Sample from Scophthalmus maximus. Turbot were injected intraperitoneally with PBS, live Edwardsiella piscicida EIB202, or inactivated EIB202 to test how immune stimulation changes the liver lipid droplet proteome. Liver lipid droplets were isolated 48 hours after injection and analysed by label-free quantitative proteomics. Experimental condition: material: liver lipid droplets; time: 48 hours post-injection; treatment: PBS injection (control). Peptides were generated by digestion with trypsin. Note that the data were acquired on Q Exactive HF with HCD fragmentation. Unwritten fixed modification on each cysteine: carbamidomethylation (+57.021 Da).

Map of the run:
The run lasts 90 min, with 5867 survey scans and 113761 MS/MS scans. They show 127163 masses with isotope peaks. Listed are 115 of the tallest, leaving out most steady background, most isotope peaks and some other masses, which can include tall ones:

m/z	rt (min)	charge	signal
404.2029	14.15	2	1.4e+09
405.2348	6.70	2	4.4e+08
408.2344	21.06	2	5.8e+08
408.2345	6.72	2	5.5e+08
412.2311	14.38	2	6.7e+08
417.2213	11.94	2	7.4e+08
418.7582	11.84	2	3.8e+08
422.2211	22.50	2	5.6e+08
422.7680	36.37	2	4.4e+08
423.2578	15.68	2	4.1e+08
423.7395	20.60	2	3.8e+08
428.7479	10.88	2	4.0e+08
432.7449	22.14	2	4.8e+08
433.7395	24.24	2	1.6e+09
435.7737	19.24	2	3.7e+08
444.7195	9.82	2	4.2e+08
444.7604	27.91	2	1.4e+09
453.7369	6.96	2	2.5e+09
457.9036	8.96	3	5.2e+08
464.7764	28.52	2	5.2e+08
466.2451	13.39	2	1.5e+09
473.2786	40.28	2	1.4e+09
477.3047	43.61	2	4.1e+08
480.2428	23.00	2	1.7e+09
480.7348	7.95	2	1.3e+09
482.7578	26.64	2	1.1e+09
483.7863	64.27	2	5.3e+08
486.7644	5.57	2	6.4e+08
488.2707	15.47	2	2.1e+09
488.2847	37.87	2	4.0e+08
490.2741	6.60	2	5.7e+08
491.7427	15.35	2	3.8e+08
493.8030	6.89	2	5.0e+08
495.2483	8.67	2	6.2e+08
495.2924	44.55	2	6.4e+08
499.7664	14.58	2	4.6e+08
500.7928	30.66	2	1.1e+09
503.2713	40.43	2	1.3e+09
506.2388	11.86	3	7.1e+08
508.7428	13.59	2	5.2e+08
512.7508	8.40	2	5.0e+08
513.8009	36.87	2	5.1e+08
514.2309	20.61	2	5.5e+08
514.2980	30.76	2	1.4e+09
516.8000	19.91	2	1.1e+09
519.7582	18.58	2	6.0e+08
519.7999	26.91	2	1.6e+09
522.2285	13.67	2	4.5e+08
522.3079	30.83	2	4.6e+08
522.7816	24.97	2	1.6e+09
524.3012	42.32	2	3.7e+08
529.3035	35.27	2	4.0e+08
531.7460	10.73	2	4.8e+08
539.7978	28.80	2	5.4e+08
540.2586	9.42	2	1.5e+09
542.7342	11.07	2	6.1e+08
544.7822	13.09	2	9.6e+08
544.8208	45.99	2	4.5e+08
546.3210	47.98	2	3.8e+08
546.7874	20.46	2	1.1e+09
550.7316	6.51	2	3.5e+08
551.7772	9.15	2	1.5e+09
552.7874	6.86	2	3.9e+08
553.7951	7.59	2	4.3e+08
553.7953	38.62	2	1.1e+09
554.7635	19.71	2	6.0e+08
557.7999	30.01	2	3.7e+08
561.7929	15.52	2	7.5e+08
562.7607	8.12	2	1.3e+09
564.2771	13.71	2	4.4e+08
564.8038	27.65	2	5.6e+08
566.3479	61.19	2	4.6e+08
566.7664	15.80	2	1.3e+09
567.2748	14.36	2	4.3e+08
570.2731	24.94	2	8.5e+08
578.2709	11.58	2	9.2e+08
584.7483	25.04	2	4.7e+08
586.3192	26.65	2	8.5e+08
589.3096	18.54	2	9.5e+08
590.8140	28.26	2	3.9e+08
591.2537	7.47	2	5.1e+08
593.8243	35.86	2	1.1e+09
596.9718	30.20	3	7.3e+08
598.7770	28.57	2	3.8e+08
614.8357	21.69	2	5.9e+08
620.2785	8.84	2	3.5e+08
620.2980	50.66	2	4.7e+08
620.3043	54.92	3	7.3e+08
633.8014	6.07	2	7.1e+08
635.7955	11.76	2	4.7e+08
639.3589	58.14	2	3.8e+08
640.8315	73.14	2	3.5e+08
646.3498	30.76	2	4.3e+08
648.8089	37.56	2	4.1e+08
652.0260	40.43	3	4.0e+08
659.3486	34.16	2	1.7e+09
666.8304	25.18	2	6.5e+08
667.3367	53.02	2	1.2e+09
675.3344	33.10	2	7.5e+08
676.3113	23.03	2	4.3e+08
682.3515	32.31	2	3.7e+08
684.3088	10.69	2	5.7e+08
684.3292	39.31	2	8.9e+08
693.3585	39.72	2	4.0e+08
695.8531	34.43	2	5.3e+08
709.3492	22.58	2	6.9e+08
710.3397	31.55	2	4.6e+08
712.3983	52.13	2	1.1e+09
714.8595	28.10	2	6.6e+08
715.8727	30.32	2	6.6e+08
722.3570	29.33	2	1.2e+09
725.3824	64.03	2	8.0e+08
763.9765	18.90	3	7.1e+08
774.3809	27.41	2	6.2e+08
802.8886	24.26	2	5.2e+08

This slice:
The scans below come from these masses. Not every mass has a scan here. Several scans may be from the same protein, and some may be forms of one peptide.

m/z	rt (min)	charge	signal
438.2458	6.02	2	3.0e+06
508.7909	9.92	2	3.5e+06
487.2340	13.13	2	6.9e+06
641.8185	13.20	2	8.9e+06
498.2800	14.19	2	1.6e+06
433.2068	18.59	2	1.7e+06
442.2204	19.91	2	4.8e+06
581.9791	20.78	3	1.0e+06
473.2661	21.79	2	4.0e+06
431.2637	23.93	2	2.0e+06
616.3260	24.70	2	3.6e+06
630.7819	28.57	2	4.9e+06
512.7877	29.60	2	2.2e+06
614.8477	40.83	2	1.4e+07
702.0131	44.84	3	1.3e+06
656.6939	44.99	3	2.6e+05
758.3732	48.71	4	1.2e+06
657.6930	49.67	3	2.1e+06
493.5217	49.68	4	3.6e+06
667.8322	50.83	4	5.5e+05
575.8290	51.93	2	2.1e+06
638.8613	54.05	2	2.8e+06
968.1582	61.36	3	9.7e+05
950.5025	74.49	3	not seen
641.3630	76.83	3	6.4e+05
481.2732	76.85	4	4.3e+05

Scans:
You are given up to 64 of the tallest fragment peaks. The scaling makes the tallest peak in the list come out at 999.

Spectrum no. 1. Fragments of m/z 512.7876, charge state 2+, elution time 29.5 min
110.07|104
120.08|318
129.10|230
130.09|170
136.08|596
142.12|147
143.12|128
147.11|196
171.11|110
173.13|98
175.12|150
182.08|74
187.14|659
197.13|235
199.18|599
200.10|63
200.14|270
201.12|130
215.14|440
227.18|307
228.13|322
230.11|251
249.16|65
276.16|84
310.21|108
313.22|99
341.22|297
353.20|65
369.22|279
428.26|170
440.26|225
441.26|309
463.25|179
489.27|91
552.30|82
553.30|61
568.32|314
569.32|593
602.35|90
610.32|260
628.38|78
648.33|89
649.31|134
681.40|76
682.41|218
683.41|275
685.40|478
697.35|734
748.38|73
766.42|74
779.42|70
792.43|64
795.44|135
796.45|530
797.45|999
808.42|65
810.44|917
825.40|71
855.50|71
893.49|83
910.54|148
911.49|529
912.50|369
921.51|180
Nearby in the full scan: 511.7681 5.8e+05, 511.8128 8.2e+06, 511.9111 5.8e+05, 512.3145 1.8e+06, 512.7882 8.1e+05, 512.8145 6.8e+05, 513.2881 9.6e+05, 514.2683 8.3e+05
ID: ITLSFSQTK
Posterior probability: 0.99
Protein: Protein diaphanous homolog 1 (LOC118318994, A0A8D3B9G4)
Ions assigned:
147.11	y1
463.25	y4
610.32	y5
697.35	y6
810.44	y7
911.49	y8
215.14	b2
129.10	y1-H2O
130.09	y1-NH3
792.43	y7-H2O
197.13	b2-H2O
310.21	b3-H2O
187.14	a2
120.08	immonium F
Probable second peptide in the scan: LLNIQAPPR/2 at m/z 511.31, with y1 175.12, b2 227.18, b3 341.22, y3 369.22, y4 440.26, y5 568.32, y6 681.40

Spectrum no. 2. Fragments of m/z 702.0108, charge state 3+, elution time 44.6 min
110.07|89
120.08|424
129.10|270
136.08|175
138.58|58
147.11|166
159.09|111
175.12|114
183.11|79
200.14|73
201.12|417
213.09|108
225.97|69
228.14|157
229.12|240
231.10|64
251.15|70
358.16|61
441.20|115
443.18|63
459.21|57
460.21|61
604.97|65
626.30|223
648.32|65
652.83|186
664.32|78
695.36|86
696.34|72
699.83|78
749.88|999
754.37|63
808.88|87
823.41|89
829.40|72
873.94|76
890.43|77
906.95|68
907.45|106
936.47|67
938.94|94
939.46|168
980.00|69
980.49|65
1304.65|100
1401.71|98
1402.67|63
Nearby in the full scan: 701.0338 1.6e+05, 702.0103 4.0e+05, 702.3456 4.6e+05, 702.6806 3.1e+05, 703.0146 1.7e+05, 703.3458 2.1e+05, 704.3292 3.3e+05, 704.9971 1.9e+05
ID: DLETFPPPQNDKDLFAEK
Posterior probability: 0.90
Protein: Protein diaphanous homolog 1 (LOC118318994, A0A8D3B9G4)
Ions assigned:
147.11	y1
138.58	y2(2+)
1304.65	y11
652.83	y11(2+)
1401.71	y12
749.88	y13(2+)
823.41	y14(2+)
873.94	y15(2+)
229.12	b2
358.16	b3
459.21	b4
129.10	y1-H2O
441.20	b4-H2O
201.12	a2
696.34	precursor-NH3(3+)
213.09	int. ET-H2O
231.10	int. ET
120.08	immonium F

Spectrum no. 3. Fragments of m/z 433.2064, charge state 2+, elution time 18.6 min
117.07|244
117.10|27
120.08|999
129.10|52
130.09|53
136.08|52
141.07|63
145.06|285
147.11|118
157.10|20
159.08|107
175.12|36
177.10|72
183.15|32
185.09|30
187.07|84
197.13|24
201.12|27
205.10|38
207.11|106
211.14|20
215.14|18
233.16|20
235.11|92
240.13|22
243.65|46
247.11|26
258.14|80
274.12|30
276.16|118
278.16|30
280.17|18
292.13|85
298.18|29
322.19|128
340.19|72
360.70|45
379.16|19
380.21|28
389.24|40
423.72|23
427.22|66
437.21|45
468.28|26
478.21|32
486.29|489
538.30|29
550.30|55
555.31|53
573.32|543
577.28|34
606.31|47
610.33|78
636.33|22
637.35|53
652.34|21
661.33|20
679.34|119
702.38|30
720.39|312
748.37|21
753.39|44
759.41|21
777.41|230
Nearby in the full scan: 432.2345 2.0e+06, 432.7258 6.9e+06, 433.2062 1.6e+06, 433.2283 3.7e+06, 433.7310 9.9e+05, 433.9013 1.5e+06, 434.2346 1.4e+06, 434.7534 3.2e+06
ID: GEELDFR
Posterior probability: 0.75
Other candidates: another sequence or form, probability 0.25
Protein: Protein diaphanous homolog 1 (LOC118318994, A0A8D3B9G4), if the peptide is right
Ions assigned:
175.12	y1
322.19	y2
437.21	y3
550.30	y4
679.34	y5
187.07	b2
661.33	y5-H2O
159.08	a2
120.08	immonium F
Probable second peptide in the scan: SGFSPLEK/2 at m/z 432.73, with b2 145.06, y1 147.11, y2 276.16, b3 292.13, b4 379.16, y3 389.24, y4 486.29, y5 573.32, y6 720.39, y7 777.41

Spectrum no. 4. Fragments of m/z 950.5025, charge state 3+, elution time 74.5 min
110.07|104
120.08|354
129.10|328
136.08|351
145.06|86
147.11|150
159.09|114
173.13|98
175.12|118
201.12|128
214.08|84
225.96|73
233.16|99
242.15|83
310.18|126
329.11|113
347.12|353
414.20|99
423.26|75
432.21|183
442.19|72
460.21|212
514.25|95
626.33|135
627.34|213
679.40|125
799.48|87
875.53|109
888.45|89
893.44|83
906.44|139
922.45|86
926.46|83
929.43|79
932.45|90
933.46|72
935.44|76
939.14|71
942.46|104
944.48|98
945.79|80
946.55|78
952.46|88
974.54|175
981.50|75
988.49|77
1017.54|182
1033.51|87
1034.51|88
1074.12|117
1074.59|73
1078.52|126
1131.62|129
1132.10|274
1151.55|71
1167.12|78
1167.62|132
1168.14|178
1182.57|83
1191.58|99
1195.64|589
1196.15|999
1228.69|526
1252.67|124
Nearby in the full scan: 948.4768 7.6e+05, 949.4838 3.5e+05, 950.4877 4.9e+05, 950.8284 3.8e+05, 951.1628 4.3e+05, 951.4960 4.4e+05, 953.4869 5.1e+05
ID: GSSDIGADLSWYLQKPGQAPELLIYK
Posterior probability: 0.90
Protein: Immunoglobulin V-set domain-containing protein (A0A8D3DX04)
Ions assigned:
147.11	y1
310.18	y2
423.26	y3
875.53	y7
946.55	y8
1228.69	y11
799.48	y14(2+)
1017.54	y17(2+)
1074.12	y18(2+)
1131.62	y19(2+)
1167.12	y20(2+)
1195.64	y21(2+)
145.06	b2
347.12	b4
460.21	b5
952.46	b18(2+)
129.10	y1-H2O
214.08	b3-H2O
329.11	b4-H2O
442.19	b5-H2O
432.21	a5
944.48	precursor-H2O(3+)
242.15	int. IGA
136.08	immonium Y
159.09	immonium W
1167.62	y20(2+) iso1
1196.15	y21(2+) iso1

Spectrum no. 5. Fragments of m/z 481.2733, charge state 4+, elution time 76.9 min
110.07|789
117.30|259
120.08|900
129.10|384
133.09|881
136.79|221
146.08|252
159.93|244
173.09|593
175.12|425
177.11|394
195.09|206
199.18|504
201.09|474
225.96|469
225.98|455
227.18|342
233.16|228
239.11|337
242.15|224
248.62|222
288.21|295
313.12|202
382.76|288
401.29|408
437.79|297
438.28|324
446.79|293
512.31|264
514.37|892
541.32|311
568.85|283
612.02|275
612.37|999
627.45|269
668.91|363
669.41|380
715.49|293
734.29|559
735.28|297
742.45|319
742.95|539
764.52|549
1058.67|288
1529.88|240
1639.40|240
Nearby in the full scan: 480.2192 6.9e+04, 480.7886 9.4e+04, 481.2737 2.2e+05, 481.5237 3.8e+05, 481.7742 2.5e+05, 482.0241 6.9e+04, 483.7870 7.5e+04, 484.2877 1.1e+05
ID: AETHFLSLMQHLLLIR
Posterior probability: 0.99
Protein: Protein diaphanous homolog 1 (LOC118318994, A0A8D3B9G4)
Ions assigned:
175.12	y1
288.21	y2
401.29	y3
514.37	y4
627.45	y5
764.52	y6
382.76	y6(2+)
446.79	y7(2+)
512.31	y8(2+)
568.85	y9(2+)
612.37	y10(2+)
668.91	y11(2+)
742.45	y12(2+)
201.09	b2
438.28	y7-NH3(2+)
173.09	a2
199.18	int. LL-CO
227.18	int. LL
239.11	int. TH
110.07	immonium H
120.08	immonium F
669.41	y11(2+) iso1
742.95	y12(2+) iso1

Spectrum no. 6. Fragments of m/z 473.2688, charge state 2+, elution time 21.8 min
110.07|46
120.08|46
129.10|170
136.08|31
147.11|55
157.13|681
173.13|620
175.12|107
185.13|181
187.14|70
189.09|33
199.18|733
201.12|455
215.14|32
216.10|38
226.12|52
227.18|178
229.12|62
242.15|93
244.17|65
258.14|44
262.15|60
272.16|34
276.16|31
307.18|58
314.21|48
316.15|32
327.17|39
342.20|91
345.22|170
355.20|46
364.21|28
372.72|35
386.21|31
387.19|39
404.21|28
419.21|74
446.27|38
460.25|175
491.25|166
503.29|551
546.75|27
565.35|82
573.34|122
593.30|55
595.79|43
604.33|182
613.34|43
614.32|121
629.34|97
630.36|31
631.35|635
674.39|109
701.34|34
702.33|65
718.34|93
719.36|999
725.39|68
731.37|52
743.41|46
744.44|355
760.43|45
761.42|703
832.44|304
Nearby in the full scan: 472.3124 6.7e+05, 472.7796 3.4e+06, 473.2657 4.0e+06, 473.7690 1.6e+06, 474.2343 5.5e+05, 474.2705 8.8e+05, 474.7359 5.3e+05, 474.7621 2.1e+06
ID: LLDLSQEK
Posterior probability: 0.99
Protein: Protein diaphanous homolog 1 (LOC118318994, A0A8D3B9G4)
Ions assigned:
147.11	y1
276.16	y2
404.21	y3
491.25	y4
604.33	y5
719.36	y6
832.44	y7
227.18	b2
342.20	b3
129.10	y1-H2O
258.14	y2-H2O
386.21	y3-H2O
387.19	y3-NH3
701.34	y6-H2O
702.33	y6-NH3
199.18	a2
314.21	a3
316.15	int. DLS

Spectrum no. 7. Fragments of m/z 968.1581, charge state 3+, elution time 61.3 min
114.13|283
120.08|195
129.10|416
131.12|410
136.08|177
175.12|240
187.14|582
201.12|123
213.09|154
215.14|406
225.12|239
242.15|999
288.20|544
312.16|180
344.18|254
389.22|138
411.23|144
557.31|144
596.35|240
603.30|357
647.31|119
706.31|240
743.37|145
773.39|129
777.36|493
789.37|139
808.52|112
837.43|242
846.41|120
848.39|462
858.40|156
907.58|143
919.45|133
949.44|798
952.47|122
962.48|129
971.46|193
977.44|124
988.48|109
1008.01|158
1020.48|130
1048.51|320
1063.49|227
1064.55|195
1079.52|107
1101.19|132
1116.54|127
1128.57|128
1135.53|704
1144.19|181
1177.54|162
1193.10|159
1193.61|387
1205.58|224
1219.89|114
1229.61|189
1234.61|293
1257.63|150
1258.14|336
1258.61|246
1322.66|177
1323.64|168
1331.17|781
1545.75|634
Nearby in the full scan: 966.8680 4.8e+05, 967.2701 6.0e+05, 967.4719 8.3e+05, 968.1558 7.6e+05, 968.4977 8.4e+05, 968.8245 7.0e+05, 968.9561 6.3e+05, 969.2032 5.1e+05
ID: LQFEEQLNNIKPDVVSVTAACEELR
Posterior probability: 0.99
Protein: Protein diaphanous homolog 1 (LOC118318994, A0A8D3B9G4)
Ions assigned:
175.12	y1
288.20	y2
706.31	y5
777.36	y6
848.39	y7
949.44	y8
1048.51	y9
1135.53	y10
1234.61	y11
1545.75	y14
773.39	y14(2+)
837.43	y15(2+)
1008.01	y18(2+)
1064.55	y19(2+)
1128.57	y20(2+)
1193.10	y21(2+)
1257.63	y22(2+)
1331.17	y23(2+)
242.15	b2
389.22	b3
647.31	b5
1116.54	b9
1229.61	b10
1322.66	y23-NH3(2+)
225.12	b2-NH3
962.48	precursor-NH3(3+)
201.12	int. VT
213.09	int. PD
312.16	int. PDV
411.23	int. PDVV
120.08	immonium F
1193.61	y21(2+) iso1
1258.14	y22(2+) iso1
Probable second peptide in the scan: TLEVEIEQGVRDEM(ox)EYPFIGEGEPHIDGEPGDLR/4 at m/z 968.71, with b2 215.14, b3 344.18, y5 557.31, y7 743.37, y8 858.40

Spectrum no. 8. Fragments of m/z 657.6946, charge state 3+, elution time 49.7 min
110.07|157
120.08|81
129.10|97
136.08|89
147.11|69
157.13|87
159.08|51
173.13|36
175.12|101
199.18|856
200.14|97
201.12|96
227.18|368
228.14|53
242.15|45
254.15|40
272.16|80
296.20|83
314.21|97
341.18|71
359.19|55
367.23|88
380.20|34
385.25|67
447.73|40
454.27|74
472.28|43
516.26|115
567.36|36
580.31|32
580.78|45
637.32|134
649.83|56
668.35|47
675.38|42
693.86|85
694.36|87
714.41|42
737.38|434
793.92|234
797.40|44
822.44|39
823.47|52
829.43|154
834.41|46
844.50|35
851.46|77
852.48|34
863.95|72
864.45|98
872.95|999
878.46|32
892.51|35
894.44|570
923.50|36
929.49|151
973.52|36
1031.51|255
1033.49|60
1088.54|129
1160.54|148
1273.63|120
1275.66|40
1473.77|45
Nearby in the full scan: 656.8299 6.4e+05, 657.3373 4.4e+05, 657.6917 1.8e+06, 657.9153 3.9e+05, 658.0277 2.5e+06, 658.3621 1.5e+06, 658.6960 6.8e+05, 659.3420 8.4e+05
ID: LLSAISILEHPENLHER
Posterior probability: 0.99
Protein: Protein diaphanous homolog 1 (LOC118318994, A0A8D3B9G4)
Ions assigned:
175.12	y1
668.35	y5
797.40	y6
894.44	y7
447.73	y7(2+)
1031.51	y8
516.26	y8(2+)
1160.54	y9
580.78	y9(2+)
1273.63	y10
637.32	y10(2+)
693.86	y11(2+)
1473.77	y12
737.38	y12(2+)
793.92	y13(2+)
829.43	y14(2+)
872.95	y15(2+)
929.49	y16(2+)
227.18	b2
314.21	b3
385.25	b4
863.95	y15-H2O(2+)
864.45	y15-NH3(2+)
296.20	b3-H2O
367.23	b4-H2O
567.36	b6-H2O
199.18	a2
159.08	int. SA
173.13	int. LS-CO
200.14	int. NL-CO
201.12	int. LS
228.14	int. NL
254.15	int. LSA-H2O
272.16	int. LSA
359.19	int. SAIS
380.20	int. LEH
110.07	immonium H
694.36	y11(2+) iso1

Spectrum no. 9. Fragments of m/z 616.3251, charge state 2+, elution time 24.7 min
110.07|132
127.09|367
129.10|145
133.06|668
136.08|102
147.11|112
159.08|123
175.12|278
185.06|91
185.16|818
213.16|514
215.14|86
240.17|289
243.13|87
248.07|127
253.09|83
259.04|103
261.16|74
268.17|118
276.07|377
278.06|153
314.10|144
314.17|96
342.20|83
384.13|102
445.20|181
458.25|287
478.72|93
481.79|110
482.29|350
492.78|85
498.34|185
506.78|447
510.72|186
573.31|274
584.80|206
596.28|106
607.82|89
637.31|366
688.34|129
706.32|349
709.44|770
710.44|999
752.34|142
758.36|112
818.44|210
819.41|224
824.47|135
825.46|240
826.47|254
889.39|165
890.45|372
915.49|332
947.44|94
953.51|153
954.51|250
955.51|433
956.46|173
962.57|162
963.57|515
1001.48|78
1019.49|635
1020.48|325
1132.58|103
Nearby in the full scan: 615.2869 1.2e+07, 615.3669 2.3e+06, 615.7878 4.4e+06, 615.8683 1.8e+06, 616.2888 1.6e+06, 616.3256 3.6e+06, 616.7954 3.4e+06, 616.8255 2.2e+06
ID: VLEAITEEAEK
Posterior probability: 0.99
Protein: Protein diaphanous homolog 1 (LOC118318994, A0A8D3B9G4)
Ions assigned:
147.11	y1
706.32	y6
819.41	y7
890.45	y8
1019.49	y9
1132.58	y10
213.16	b2
342.20	b3
129.10	y1-H2O
1001.48	y9-H2O
185.16	a2
314.17	int. LEA
Probable second peptide in the scan: DCEDPNPLIR/2 at m/z 614.79, with y1 175.12, b2 276.07, y4 498.34, y6 709.44, y7 824.47, y8 953.51

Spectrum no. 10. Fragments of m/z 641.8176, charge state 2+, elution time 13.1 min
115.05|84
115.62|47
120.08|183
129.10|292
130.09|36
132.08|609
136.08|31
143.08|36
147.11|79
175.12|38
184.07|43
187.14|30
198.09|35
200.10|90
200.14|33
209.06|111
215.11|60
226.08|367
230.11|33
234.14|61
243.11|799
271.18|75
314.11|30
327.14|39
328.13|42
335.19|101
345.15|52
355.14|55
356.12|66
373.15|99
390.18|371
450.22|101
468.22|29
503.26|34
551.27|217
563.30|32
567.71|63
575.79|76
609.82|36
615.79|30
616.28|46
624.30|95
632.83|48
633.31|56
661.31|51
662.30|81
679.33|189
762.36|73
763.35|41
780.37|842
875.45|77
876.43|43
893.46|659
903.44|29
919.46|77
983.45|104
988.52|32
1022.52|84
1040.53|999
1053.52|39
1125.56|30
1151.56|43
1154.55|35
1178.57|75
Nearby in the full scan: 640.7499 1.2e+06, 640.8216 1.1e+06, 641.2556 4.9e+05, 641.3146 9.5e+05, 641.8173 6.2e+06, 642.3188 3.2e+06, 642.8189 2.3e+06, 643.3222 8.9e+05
ID: NQFLTQTDTSK
Posterior probability: 0.99
Protein: Immunoglobulin V-set domain-containing protein (A0A8D3DX04)
Ions assigned:
147.11	y1
234.14	y2
335.19	y3
450.22	y4
551.27	y5
679.33	y6
780.37	y7
893.46	y8
1040.53	y9
243.11	b2
390.18	b3
503.26	b4
129.10	y1-H2O
130.09	y1-NH3
661.31	y6-H2O
662.30	y6-NH3
762.36	y7-H2O
763.35	y7-NH3
875.45	y8-H2O
876.43	y8-NH3
1022.52	y9-H2O
1151.56	y10-NH3
575.79	y10-H2O(2+)
226.08	b2-NH3
373.15	b3-NH3
215.11	a2
230.11	int. TQ
120.08	immonium F

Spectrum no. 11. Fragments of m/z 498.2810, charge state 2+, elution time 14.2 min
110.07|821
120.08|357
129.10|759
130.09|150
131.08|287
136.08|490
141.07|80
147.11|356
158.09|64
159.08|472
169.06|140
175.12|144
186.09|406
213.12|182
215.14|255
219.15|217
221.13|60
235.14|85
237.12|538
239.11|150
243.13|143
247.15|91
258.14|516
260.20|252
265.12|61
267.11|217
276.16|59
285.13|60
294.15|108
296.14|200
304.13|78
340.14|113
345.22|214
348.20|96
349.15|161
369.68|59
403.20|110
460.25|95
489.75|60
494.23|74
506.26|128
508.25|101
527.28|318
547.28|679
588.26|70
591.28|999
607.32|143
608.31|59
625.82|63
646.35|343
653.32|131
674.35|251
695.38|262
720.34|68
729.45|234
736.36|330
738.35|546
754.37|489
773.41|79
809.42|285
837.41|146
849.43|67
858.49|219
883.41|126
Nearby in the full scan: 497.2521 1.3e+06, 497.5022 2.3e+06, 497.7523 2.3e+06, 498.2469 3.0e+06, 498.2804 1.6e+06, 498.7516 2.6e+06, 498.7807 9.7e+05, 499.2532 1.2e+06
ID: HELQVELK
Posterior probability: 0.99
Protein: Protein diaphanous homolog 1 (LOC118318994, A0A8D3B9G4)
Ions assigned:
147.11	y1
260.20	y2
729.45	y6
858.49	y7
267.11	b2
508.25	b4
607.32	b5
736.36	b6
129.10	y1-H2O
130.09	y1-NH3
239.11	a2
110.07	immonium H
Probable second peptide in the scan: SAVFPAEM(ox)K/2 at m/z 498.25, with b2 159.08, b3 258.14, y2 294.15, y4 494.23, y5 591.28, y6 738.35, y7 837.41

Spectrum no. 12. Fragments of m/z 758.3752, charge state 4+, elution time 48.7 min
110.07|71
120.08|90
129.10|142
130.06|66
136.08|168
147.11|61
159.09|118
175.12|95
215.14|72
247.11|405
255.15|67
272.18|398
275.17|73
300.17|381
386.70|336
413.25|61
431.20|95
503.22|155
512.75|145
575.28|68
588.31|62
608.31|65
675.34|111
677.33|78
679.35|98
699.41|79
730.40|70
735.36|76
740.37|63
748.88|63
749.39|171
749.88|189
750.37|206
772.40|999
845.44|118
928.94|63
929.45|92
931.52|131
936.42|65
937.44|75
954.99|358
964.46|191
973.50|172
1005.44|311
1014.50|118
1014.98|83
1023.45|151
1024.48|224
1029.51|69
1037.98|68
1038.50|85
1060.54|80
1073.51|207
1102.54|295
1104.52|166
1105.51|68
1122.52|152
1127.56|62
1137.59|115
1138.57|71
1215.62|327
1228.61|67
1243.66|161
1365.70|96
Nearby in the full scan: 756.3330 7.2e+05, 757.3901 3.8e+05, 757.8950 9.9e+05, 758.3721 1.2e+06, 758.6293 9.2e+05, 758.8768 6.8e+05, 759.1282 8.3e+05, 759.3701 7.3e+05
ID: no peptide assigned
A peptide near this m/z would explain some peaks: WLIEQDAALAEAGK/2 at m/z 757.90, with y1 147.11, y3 275.17, b2 300.17, b3 413.25, y9 845.44, y10 973.50, y11 1102.54, y12 1215.62

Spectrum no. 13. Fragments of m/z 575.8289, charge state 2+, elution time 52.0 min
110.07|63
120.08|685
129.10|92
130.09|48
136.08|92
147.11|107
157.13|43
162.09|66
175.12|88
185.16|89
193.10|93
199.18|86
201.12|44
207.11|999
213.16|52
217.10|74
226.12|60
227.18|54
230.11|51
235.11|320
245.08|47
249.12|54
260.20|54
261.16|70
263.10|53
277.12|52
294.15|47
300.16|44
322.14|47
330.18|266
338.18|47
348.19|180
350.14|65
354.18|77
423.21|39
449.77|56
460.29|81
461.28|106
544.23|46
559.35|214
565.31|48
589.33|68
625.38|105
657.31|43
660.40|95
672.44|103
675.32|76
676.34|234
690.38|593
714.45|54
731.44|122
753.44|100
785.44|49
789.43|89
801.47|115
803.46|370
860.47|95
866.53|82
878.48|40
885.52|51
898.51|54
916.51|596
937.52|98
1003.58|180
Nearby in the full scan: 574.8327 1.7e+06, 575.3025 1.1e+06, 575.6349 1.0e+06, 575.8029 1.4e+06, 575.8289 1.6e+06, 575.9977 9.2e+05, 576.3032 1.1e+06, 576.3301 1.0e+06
ID: FSLLTQLSGGK
Posterior probability: 0.99
Protein: Trafficking protein particle complex subunit 6B (A0A8D3E404)
Ions assigned:
147.11	y1
261.16	y3
589.33	y6
1003.58	y10
235.11	b2
348.19	b3
461.28	b4
690.38	b6
803.46	b7
129.10	y1-H2O
130.09	y1-NH3
449.77	y9-H2O(2+)
217.10	b2-H2O
330.18	b3-H2O
785.44	b7-H2O
207.11	a2
199.18	int. LL-CO
201.12	int. SL
227.18	int. LL
230.11	int. TQ
120.08	immonium F
Probable second peptide in the scan: RLDYQIALQSLHLR/3 at m/z 576.00, with y1 175.12, y5 625.38, b5 676.34, y6 753.44, b6 789.43

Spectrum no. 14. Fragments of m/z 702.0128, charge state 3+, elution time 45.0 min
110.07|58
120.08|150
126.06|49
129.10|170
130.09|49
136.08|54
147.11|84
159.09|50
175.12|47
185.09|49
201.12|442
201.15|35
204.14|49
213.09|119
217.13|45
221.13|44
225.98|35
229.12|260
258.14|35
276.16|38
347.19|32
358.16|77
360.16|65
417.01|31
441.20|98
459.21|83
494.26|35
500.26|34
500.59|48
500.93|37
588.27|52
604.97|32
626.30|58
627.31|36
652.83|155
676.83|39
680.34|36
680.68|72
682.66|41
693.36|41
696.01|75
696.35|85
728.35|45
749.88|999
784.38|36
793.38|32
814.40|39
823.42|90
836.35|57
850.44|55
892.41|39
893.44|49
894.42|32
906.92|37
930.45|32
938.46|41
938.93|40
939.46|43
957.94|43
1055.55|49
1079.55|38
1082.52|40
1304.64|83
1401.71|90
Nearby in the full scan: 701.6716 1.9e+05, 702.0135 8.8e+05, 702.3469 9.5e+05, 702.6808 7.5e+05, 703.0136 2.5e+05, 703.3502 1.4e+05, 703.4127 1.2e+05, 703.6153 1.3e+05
The same precursor as scan 2 and at about the same time. Recurring here: scan 2's b3, b4, y1, y11, y11(2+), y12, y13(2+) and y14(2+).
ID: DLETFPPPQNDKDLFAEK
Posterior probability: 0.99
Protein: Protein diaphanous homolog 1 (LOC118318994, A0A8D3B9G4)
Ions assigned:
147.11	y1
276.16	y2
347.19	y3
494.26	y4
1079.55	y9
1304.64	y11
652.83	y11(2+)
1401.71	y12
749.88	y13(2+)
823.42	y14(2+)
938.46	y16(2+)
229.12	b2
358.16	b3
459.21	b4
129.10	y1-H2O
130.09	y1-NH3
258.14	y2-H2O
814.40	y14-H2O(2+)
441.20	b4-H2O
588.27	b5-H2O
201.12	a2
696.01	precursor-H2O(3+)
696.35	precursor-NH3(3+)
680.34	int. PPQNDK
120.08	immonium F

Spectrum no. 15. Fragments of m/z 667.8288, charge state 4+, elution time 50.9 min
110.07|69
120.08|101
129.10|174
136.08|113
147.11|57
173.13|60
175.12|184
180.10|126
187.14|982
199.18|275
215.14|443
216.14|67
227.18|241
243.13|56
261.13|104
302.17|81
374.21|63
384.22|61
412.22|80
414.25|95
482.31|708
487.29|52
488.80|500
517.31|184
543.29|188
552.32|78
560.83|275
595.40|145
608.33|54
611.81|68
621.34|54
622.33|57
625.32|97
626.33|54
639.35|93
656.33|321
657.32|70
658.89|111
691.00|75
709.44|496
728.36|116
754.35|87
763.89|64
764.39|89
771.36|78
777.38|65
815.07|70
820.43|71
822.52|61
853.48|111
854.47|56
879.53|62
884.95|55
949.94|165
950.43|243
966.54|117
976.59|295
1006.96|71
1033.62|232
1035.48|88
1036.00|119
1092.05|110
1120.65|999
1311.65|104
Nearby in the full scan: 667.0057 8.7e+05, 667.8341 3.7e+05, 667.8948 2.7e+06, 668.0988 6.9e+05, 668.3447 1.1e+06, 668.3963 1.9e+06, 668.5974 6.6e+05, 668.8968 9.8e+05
ID: TEEKEEPKPEGAESLEDLLEAAPR selected as M+1
Posterior probability: 0.60
Other candidates: another sequence or form, probability 0.40
Protein: Protein diaphanous homolog 1 (LOC118318994, A0A8D3B9G4), if the peptide is right
Ions assigned:
175.12	y1
414.25	y4
543.29	y5
771.36	b14(2+)
949.94	b17(2+)
639.35	y6-NH3
950.43	b17(2+) iso1

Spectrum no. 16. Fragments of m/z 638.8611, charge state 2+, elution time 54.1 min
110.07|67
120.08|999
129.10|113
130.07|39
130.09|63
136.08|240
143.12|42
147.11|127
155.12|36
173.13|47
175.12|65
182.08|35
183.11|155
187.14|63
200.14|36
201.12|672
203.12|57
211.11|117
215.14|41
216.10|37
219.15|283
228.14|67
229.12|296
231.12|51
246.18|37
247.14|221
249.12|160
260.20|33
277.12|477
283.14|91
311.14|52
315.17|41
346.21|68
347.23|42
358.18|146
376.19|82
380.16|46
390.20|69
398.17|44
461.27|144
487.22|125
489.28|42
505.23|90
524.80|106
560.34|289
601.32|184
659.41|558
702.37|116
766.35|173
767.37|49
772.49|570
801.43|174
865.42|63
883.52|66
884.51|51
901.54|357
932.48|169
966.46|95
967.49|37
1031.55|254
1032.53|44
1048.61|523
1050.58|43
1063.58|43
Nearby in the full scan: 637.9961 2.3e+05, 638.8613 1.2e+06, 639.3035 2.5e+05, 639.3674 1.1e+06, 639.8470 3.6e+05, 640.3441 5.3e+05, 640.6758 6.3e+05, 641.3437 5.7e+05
ID: EVFEIVVNTVK
Posterior probability: 0.99
Protein: Protein diaphanous homolog 1 (LOC118318994, A0A8D3B9G4)
Ions assigned:
147.11	y1
246.18	y2
347.23	y3
461.27	y4
560.34	y5
659.41	y6
772.49	y7
901.54	y8
1048.61	y9
524.80	y9(2+)
229.12	b2
376.19	b3
505.23	b4
1031.55	b9
129.10	y1-H2O
130.09	y1-NH3
883.52	y8-H2O
884.51	y8-NH3
211.11	b2-H2O
358.18	b3-H2O
487.22	b4-H2O
201.12	a2
216.10	int. NT
219.15	int. VF-CO
247.14	int. VF
249.12	int. FE-CO
277.12	int. FE
315.17	int. VNT
390.20	int. FEI
120.08	immonium F

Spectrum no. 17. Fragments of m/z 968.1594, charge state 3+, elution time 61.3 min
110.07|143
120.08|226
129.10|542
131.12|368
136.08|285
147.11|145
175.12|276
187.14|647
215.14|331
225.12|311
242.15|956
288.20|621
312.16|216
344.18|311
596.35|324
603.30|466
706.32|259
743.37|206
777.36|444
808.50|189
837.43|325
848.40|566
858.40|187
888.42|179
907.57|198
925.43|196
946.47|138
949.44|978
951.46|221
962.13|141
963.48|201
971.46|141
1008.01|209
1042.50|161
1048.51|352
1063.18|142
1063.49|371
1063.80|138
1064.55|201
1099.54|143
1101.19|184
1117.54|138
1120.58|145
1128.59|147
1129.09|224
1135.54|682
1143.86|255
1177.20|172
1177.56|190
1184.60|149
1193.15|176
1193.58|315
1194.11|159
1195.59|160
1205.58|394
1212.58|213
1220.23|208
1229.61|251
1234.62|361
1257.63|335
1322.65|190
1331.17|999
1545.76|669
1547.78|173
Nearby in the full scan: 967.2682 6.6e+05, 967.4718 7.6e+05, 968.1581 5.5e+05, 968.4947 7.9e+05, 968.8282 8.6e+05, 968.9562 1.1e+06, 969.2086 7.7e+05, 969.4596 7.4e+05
The same precursor as scan 7 and at about the same time. The peaks in common include that scan's y11, y14, y15(2+), y18(2+), y19(2+), y20(2+), y22(2+) and y23(2+).
ID: LQFEEQLNNIKPDVVSVTAACEELR
Posterior probability: 0.99
Protein: Protein diaphanous homolog 1 (LOC118318994, A0A8D3B9G4)
Ions assigned:
175.12	y1
288.20	y2
706.32	y5
777.36	y6
848.40	y7
949.44	y8
1048.51	y9
1135.54	y10
1234.62	y11
1545.76	y14
837.43	y15(2+)
1008.01	y18(2+)
1064.55	y19(2+)
1128.59	y20(2+)
1257.63	y22(2+)
1331.17	y23(2+)
242.15	b2
1229.61	b10
1117.54	y10-H2O
1184.60	y21-NH3(2+)
1322.65	y23-NH3(2+)
225.12	b2-NH3
1212.58	b10-NH3
312.16	int. PDV
120.08	immonium F
1129.09	y20(2+) iso1

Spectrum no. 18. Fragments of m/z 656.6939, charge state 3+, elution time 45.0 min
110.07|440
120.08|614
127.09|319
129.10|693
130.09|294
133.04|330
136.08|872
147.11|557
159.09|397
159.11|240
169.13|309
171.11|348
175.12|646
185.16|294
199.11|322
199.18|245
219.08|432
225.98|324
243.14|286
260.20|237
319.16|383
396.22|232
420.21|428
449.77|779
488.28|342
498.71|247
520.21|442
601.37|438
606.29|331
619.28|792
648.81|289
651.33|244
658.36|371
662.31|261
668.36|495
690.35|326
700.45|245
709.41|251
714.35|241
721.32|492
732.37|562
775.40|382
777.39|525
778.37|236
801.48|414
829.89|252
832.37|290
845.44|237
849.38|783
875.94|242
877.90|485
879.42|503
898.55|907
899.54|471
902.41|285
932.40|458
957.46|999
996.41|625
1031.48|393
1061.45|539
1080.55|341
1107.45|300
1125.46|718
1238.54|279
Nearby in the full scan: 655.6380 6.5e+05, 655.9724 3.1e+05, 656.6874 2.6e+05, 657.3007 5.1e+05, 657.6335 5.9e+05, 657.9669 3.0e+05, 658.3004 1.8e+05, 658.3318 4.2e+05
ID: EKVEAEVGDIPTVLVQNK
Posterior probability: 0.90
Protein: Ras-related protein Rab-23 (SMAX5B_018075, A0A2U9CC32)
Ions assigned:
147.11	y1
488.28	y4
601.37	y5
700.45	y6
801.48	y7
898.55	y8
449.77	y8(2+)
957.46	b9
129.10	y1-H2O
130.09	y1-NH3
732.37	b14-NH3(2+)
845.44	b16-H2O(2+)
Probable second peptide in the scan: M(ox)AATEVLIEM(ox)QDWTGDK/3 at m/z 657.30, with b2 219.08, y3 319.16, y4 420.21, y5 606.29, b6 619.28, y6 721.32, y7 849.38, y8 996.41, y10 1238.54

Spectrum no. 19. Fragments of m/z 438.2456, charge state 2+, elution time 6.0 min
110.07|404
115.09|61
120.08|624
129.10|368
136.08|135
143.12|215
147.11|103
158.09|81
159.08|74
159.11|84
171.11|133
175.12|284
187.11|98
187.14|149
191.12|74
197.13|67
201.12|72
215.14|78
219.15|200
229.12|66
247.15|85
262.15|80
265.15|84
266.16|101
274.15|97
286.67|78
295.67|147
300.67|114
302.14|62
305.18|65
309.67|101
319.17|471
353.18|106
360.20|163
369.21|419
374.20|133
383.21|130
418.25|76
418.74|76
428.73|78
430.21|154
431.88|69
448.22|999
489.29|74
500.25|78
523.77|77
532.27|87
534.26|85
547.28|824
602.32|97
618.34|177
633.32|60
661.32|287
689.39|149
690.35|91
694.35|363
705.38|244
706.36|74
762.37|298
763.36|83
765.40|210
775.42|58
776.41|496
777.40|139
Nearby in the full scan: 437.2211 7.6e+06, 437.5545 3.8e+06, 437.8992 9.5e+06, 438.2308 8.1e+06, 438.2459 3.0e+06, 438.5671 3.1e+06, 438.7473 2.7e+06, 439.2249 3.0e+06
ID: VSAETIQK
Posterior probability: 0.90
Protein: Protein diaphanous homolog 1 (LOC118318994, A0A8D3B9G4)
Ions assigned:
147.11	y1
489.29	y4
618.34	y5
309.67	y5(2+)
689.39	y6
776.41	y7
187.11	b2
129.10	y1-H2O
300.67	y5-H2O(2+)
159.11	a2

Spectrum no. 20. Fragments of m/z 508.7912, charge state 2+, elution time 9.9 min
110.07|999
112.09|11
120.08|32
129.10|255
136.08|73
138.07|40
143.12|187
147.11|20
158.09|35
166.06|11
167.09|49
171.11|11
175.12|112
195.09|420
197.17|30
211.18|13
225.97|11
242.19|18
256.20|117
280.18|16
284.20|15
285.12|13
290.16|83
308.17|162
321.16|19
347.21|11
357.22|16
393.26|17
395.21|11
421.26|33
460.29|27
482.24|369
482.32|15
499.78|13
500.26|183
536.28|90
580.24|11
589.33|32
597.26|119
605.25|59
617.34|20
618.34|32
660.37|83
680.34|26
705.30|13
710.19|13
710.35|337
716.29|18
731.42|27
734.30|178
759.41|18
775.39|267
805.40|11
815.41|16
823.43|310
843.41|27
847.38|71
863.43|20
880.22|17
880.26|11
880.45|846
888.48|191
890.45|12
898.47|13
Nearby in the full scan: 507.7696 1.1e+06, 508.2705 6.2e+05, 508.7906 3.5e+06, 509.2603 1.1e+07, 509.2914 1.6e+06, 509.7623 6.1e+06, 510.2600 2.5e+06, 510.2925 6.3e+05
ID: KLDAELTAR
Posterior probability: 0.90
Protein: Protein diaphanous homolog 1 (LOC118318994, A0A8D3B9G4)
Ions assigned:
175.12	y1
347.21	y3
460.29	y4
589.33	y5
660.37	y6
775.39	y7
888.48	y8
242.19	b2
357.22	b3
158.09	y1-NH3
499.78	precursor-H2O(2+)
112.09	immonium R-NH3
Probable second peptide in the scan: HGIIDSGYR/2 at m/z 509.26, with b2 195.09, b3 308.17, y3 395.21, b4 421.26, y4 482.24, b5 536.28, y5 597.26, b7 680.34, y6 710.35, y7 823.43, b8 843.41, y8 880.45

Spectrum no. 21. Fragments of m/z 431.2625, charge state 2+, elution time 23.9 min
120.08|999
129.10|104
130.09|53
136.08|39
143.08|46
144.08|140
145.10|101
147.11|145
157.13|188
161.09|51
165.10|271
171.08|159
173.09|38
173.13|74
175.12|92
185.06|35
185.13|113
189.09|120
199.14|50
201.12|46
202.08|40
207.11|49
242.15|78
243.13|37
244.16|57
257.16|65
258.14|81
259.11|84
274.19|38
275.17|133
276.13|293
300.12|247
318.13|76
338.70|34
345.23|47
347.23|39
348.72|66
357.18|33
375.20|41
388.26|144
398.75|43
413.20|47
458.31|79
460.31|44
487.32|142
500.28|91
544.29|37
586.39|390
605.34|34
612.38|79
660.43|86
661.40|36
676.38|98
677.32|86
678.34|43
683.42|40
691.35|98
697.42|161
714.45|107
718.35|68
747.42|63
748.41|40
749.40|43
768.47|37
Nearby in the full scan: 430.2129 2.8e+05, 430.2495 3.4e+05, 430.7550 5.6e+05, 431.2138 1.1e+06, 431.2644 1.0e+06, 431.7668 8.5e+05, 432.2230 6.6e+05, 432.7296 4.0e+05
ID: FQVVIQK
Posterior probability: 0.99
Protein: Trafficking protein particle complex subunit 6B (A0A8D3E404)
Ions assigned:
147.11	y1
275.17	y2
388.26	y3
487.32	y4
244.16	y4(2+)
586.39	y5
714.45	y6
276.13	b2
375.20	b3
129.10	y1-H2O
130.09	y1-NH3
257.16	y2-H2O
258.14	y2-NH3
697.42	y6-NH3
259.11	b2-NH3
199.14	int. VV
242.15	int. IQ
120.08	immonium F

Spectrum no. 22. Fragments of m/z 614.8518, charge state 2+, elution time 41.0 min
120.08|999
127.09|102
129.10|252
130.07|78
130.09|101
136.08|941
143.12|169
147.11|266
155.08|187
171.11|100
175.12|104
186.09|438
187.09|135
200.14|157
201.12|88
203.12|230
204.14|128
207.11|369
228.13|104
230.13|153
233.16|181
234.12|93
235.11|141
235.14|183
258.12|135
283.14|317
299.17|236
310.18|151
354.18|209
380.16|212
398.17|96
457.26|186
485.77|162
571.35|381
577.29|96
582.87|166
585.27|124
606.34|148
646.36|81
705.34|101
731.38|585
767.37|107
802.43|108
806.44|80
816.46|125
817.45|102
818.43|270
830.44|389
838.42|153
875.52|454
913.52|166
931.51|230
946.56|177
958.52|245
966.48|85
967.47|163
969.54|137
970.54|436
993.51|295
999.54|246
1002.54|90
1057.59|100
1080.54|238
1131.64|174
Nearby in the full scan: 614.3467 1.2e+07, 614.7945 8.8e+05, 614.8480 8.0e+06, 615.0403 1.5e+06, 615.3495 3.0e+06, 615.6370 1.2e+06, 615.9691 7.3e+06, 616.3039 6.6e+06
Against scan 4, this peptide measures about 1620.80 Da lighter. The peaks in common include that scan's y1, y2, y7 and y8.
ID: PGQAPELLIYK
Posterior probability: 0.99
Protein: Immunoglobulin V-set domain-containing protein (A0A8D3DX04)
Ions assigned:
147.11	y1
310.18	y2
875.52	y7
946.56	y8
1131.64	y10
155.08	b2
283.14	b3
354.18	b4
806.44	b8
129.10	y1-H2O
130.09	y1-NH3
1057.59	y9-NH3
127.09	a2
606.34	precursor-NH3(2+)
136.08	immonium Y

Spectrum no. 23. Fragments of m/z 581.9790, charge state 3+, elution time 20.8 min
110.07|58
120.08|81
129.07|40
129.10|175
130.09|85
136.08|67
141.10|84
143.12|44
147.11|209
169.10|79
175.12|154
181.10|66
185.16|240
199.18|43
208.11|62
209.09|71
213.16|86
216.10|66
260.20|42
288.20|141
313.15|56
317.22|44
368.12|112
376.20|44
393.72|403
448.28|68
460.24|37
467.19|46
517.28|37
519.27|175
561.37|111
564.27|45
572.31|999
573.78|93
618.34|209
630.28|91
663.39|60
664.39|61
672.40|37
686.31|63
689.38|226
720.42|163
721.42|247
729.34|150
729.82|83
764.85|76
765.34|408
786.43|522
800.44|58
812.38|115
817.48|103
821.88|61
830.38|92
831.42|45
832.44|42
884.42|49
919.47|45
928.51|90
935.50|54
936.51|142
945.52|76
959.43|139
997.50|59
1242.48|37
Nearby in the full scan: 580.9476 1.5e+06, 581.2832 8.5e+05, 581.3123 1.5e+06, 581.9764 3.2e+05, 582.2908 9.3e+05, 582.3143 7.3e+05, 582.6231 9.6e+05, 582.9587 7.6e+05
ID: EKENQGLQQQLSTLK
Posterior probability: 0.90
Protein: Protein diaphanous homolog 1 (LOC118318994, A0A8D3B9G4)
Ions assigned:
147.11	y1
260.20	y2
448.28	y4
561.37	y5
817.48	y7
945.52	y8
686.31	b6
129.10	y1-H2O
130.09	y1-NH3
672.40	y6-NH3
800.44	y7-NH3
928.51	y8-NH3
Probable second peptide in the scan: AGEKEDVTEPAVCALR/3 at m/z 582.29, with b2 129.07, y1 175.12, y2 288.20, y4 519.27, y5 618.34, b6 630.28, y6 689.38, b7 729.34, y7 786.43, b9 959.43

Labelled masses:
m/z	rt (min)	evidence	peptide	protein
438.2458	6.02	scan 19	VSAETIQK	Protein diaphanous homolog 1 (A0A8D3B9G4)
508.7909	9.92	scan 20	KLDAELTAR	Protein diaphanous homolog 1 (A0A8D3B9G4)
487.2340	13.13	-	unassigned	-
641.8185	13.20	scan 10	NQFLTQTDTSK	Immunoglobulin V-set domain-containing protein (A0A8D3DX04)
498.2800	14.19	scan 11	HELQVELK	Protein diaphanous homolog 1 (A0A8D3B9G4)
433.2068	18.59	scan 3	GEELDFR (uncertain)	Protein diaphanous homolog 1 (A0A8D3B9G4), if the peptide is right
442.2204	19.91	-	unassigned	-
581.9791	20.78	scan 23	EKENQGLQQQLSTLK	Protein diaphanous homolog 1 (A0A8D3B9G4)
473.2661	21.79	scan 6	LLDLSQEK	Protein diaphanous homolog 1 (A0A8D3B9G4)
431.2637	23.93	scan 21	FQVVIQK	Trafficking protein particle complex subunit 6B (A0A8D3E404)
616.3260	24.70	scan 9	VLEAITEEAEK	Protein diaphanous homolog 1 (A0A8D3B9G4)
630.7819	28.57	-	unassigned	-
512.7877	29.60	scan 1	ITLSFSQTK	Protein diaphanous homolog 1 (A0A8D3B9G4)
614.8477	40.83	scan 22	PGQAPELLIYK	Immunoglobulin V-set domain-containing protein (A0A8D3DX04)
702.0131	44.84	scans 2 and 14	DLETFPPPQNDKDLFAEK	Protein diaphanous homolog 1 (A0A8D3B9G4)
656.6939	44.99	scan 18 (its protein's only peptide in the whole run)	EKVEAEVGDIPTVLVQNK	Ras-related protein Rab-23 (A0A2U9CC32) (rests on one peptide)
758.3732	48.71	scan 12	unassigned	-
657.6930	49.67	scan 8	LLSAISILEHPENLHER	Protein diaphanous homolog 1 (A0A8D3B9G4)
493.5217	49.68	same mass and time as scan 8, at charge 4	LLSAISILEHPENLHER	Protein diaphanous homolog 1 (A0A8D3B9G4)
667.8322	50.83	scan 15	TEEKEEPKPEGAESLEDLLEAAPR selected as M+1 (uncertain)	Protein diaphanous homolog 1 (A0A8D3B9G4), if the peptide is right
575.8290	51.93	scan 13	FSLLTQLSGGK	Trafficking protein particle complex subunit 6B (A0A8D3E404)
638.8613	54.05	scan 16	EVFEIVVNTVK	Protein diaphanous homolog 1 (A0A8D3B9G4)
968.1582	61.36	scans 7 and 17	LQFEEQLNNIKPDVVSVTAACEELR	Protein diaphanous homolog 1 (A0A8D3B9G4)
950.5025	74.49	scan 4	GSSDIGADLSWYLQKPGQAPELLIYK	Immunoglobulin V-set domain-containing protein (A0A8D3DX04)
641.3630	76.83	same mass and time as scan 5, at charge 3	AETHFLSLMQHLLLIR	Protein diaphanous homolog 1 (A0A8D3B9G4)
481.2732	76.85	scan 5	AETHFLSLMQHLLLIR	Protein diaphanous homolog 1 (A0A8D3B9G4)

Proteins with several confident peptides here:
- Scans 1, 2, 5, 6, 7, 8, 9, 11, 14, 16, 17, 19, 20 and 23: 12 peptides of Protein diaphanous homolog 1 (LOC118318994, A0A8D3B9G4). These scans cover residues 258-285, 387-397, 401-416, 482-498, 508-515, 526-540, 747-755, 875-899, 981-988 and 1003-1020 of its 1213 residues. Scans 3 and 15 may belong here too.
- Scans 4, 10 and 22: 3 peptides of Immunoglobulin V-set domain-containing protein (A0A8D3DX04). These scans cover residues 85-95 and 109-134 of its 183 residues.
- Scans 13 and 21: 2 peptides of Trafficking protein particle complex subunit 6B (A0A8D3E404). These scans cover residues 105-115 and 157-163 of its 164 residues.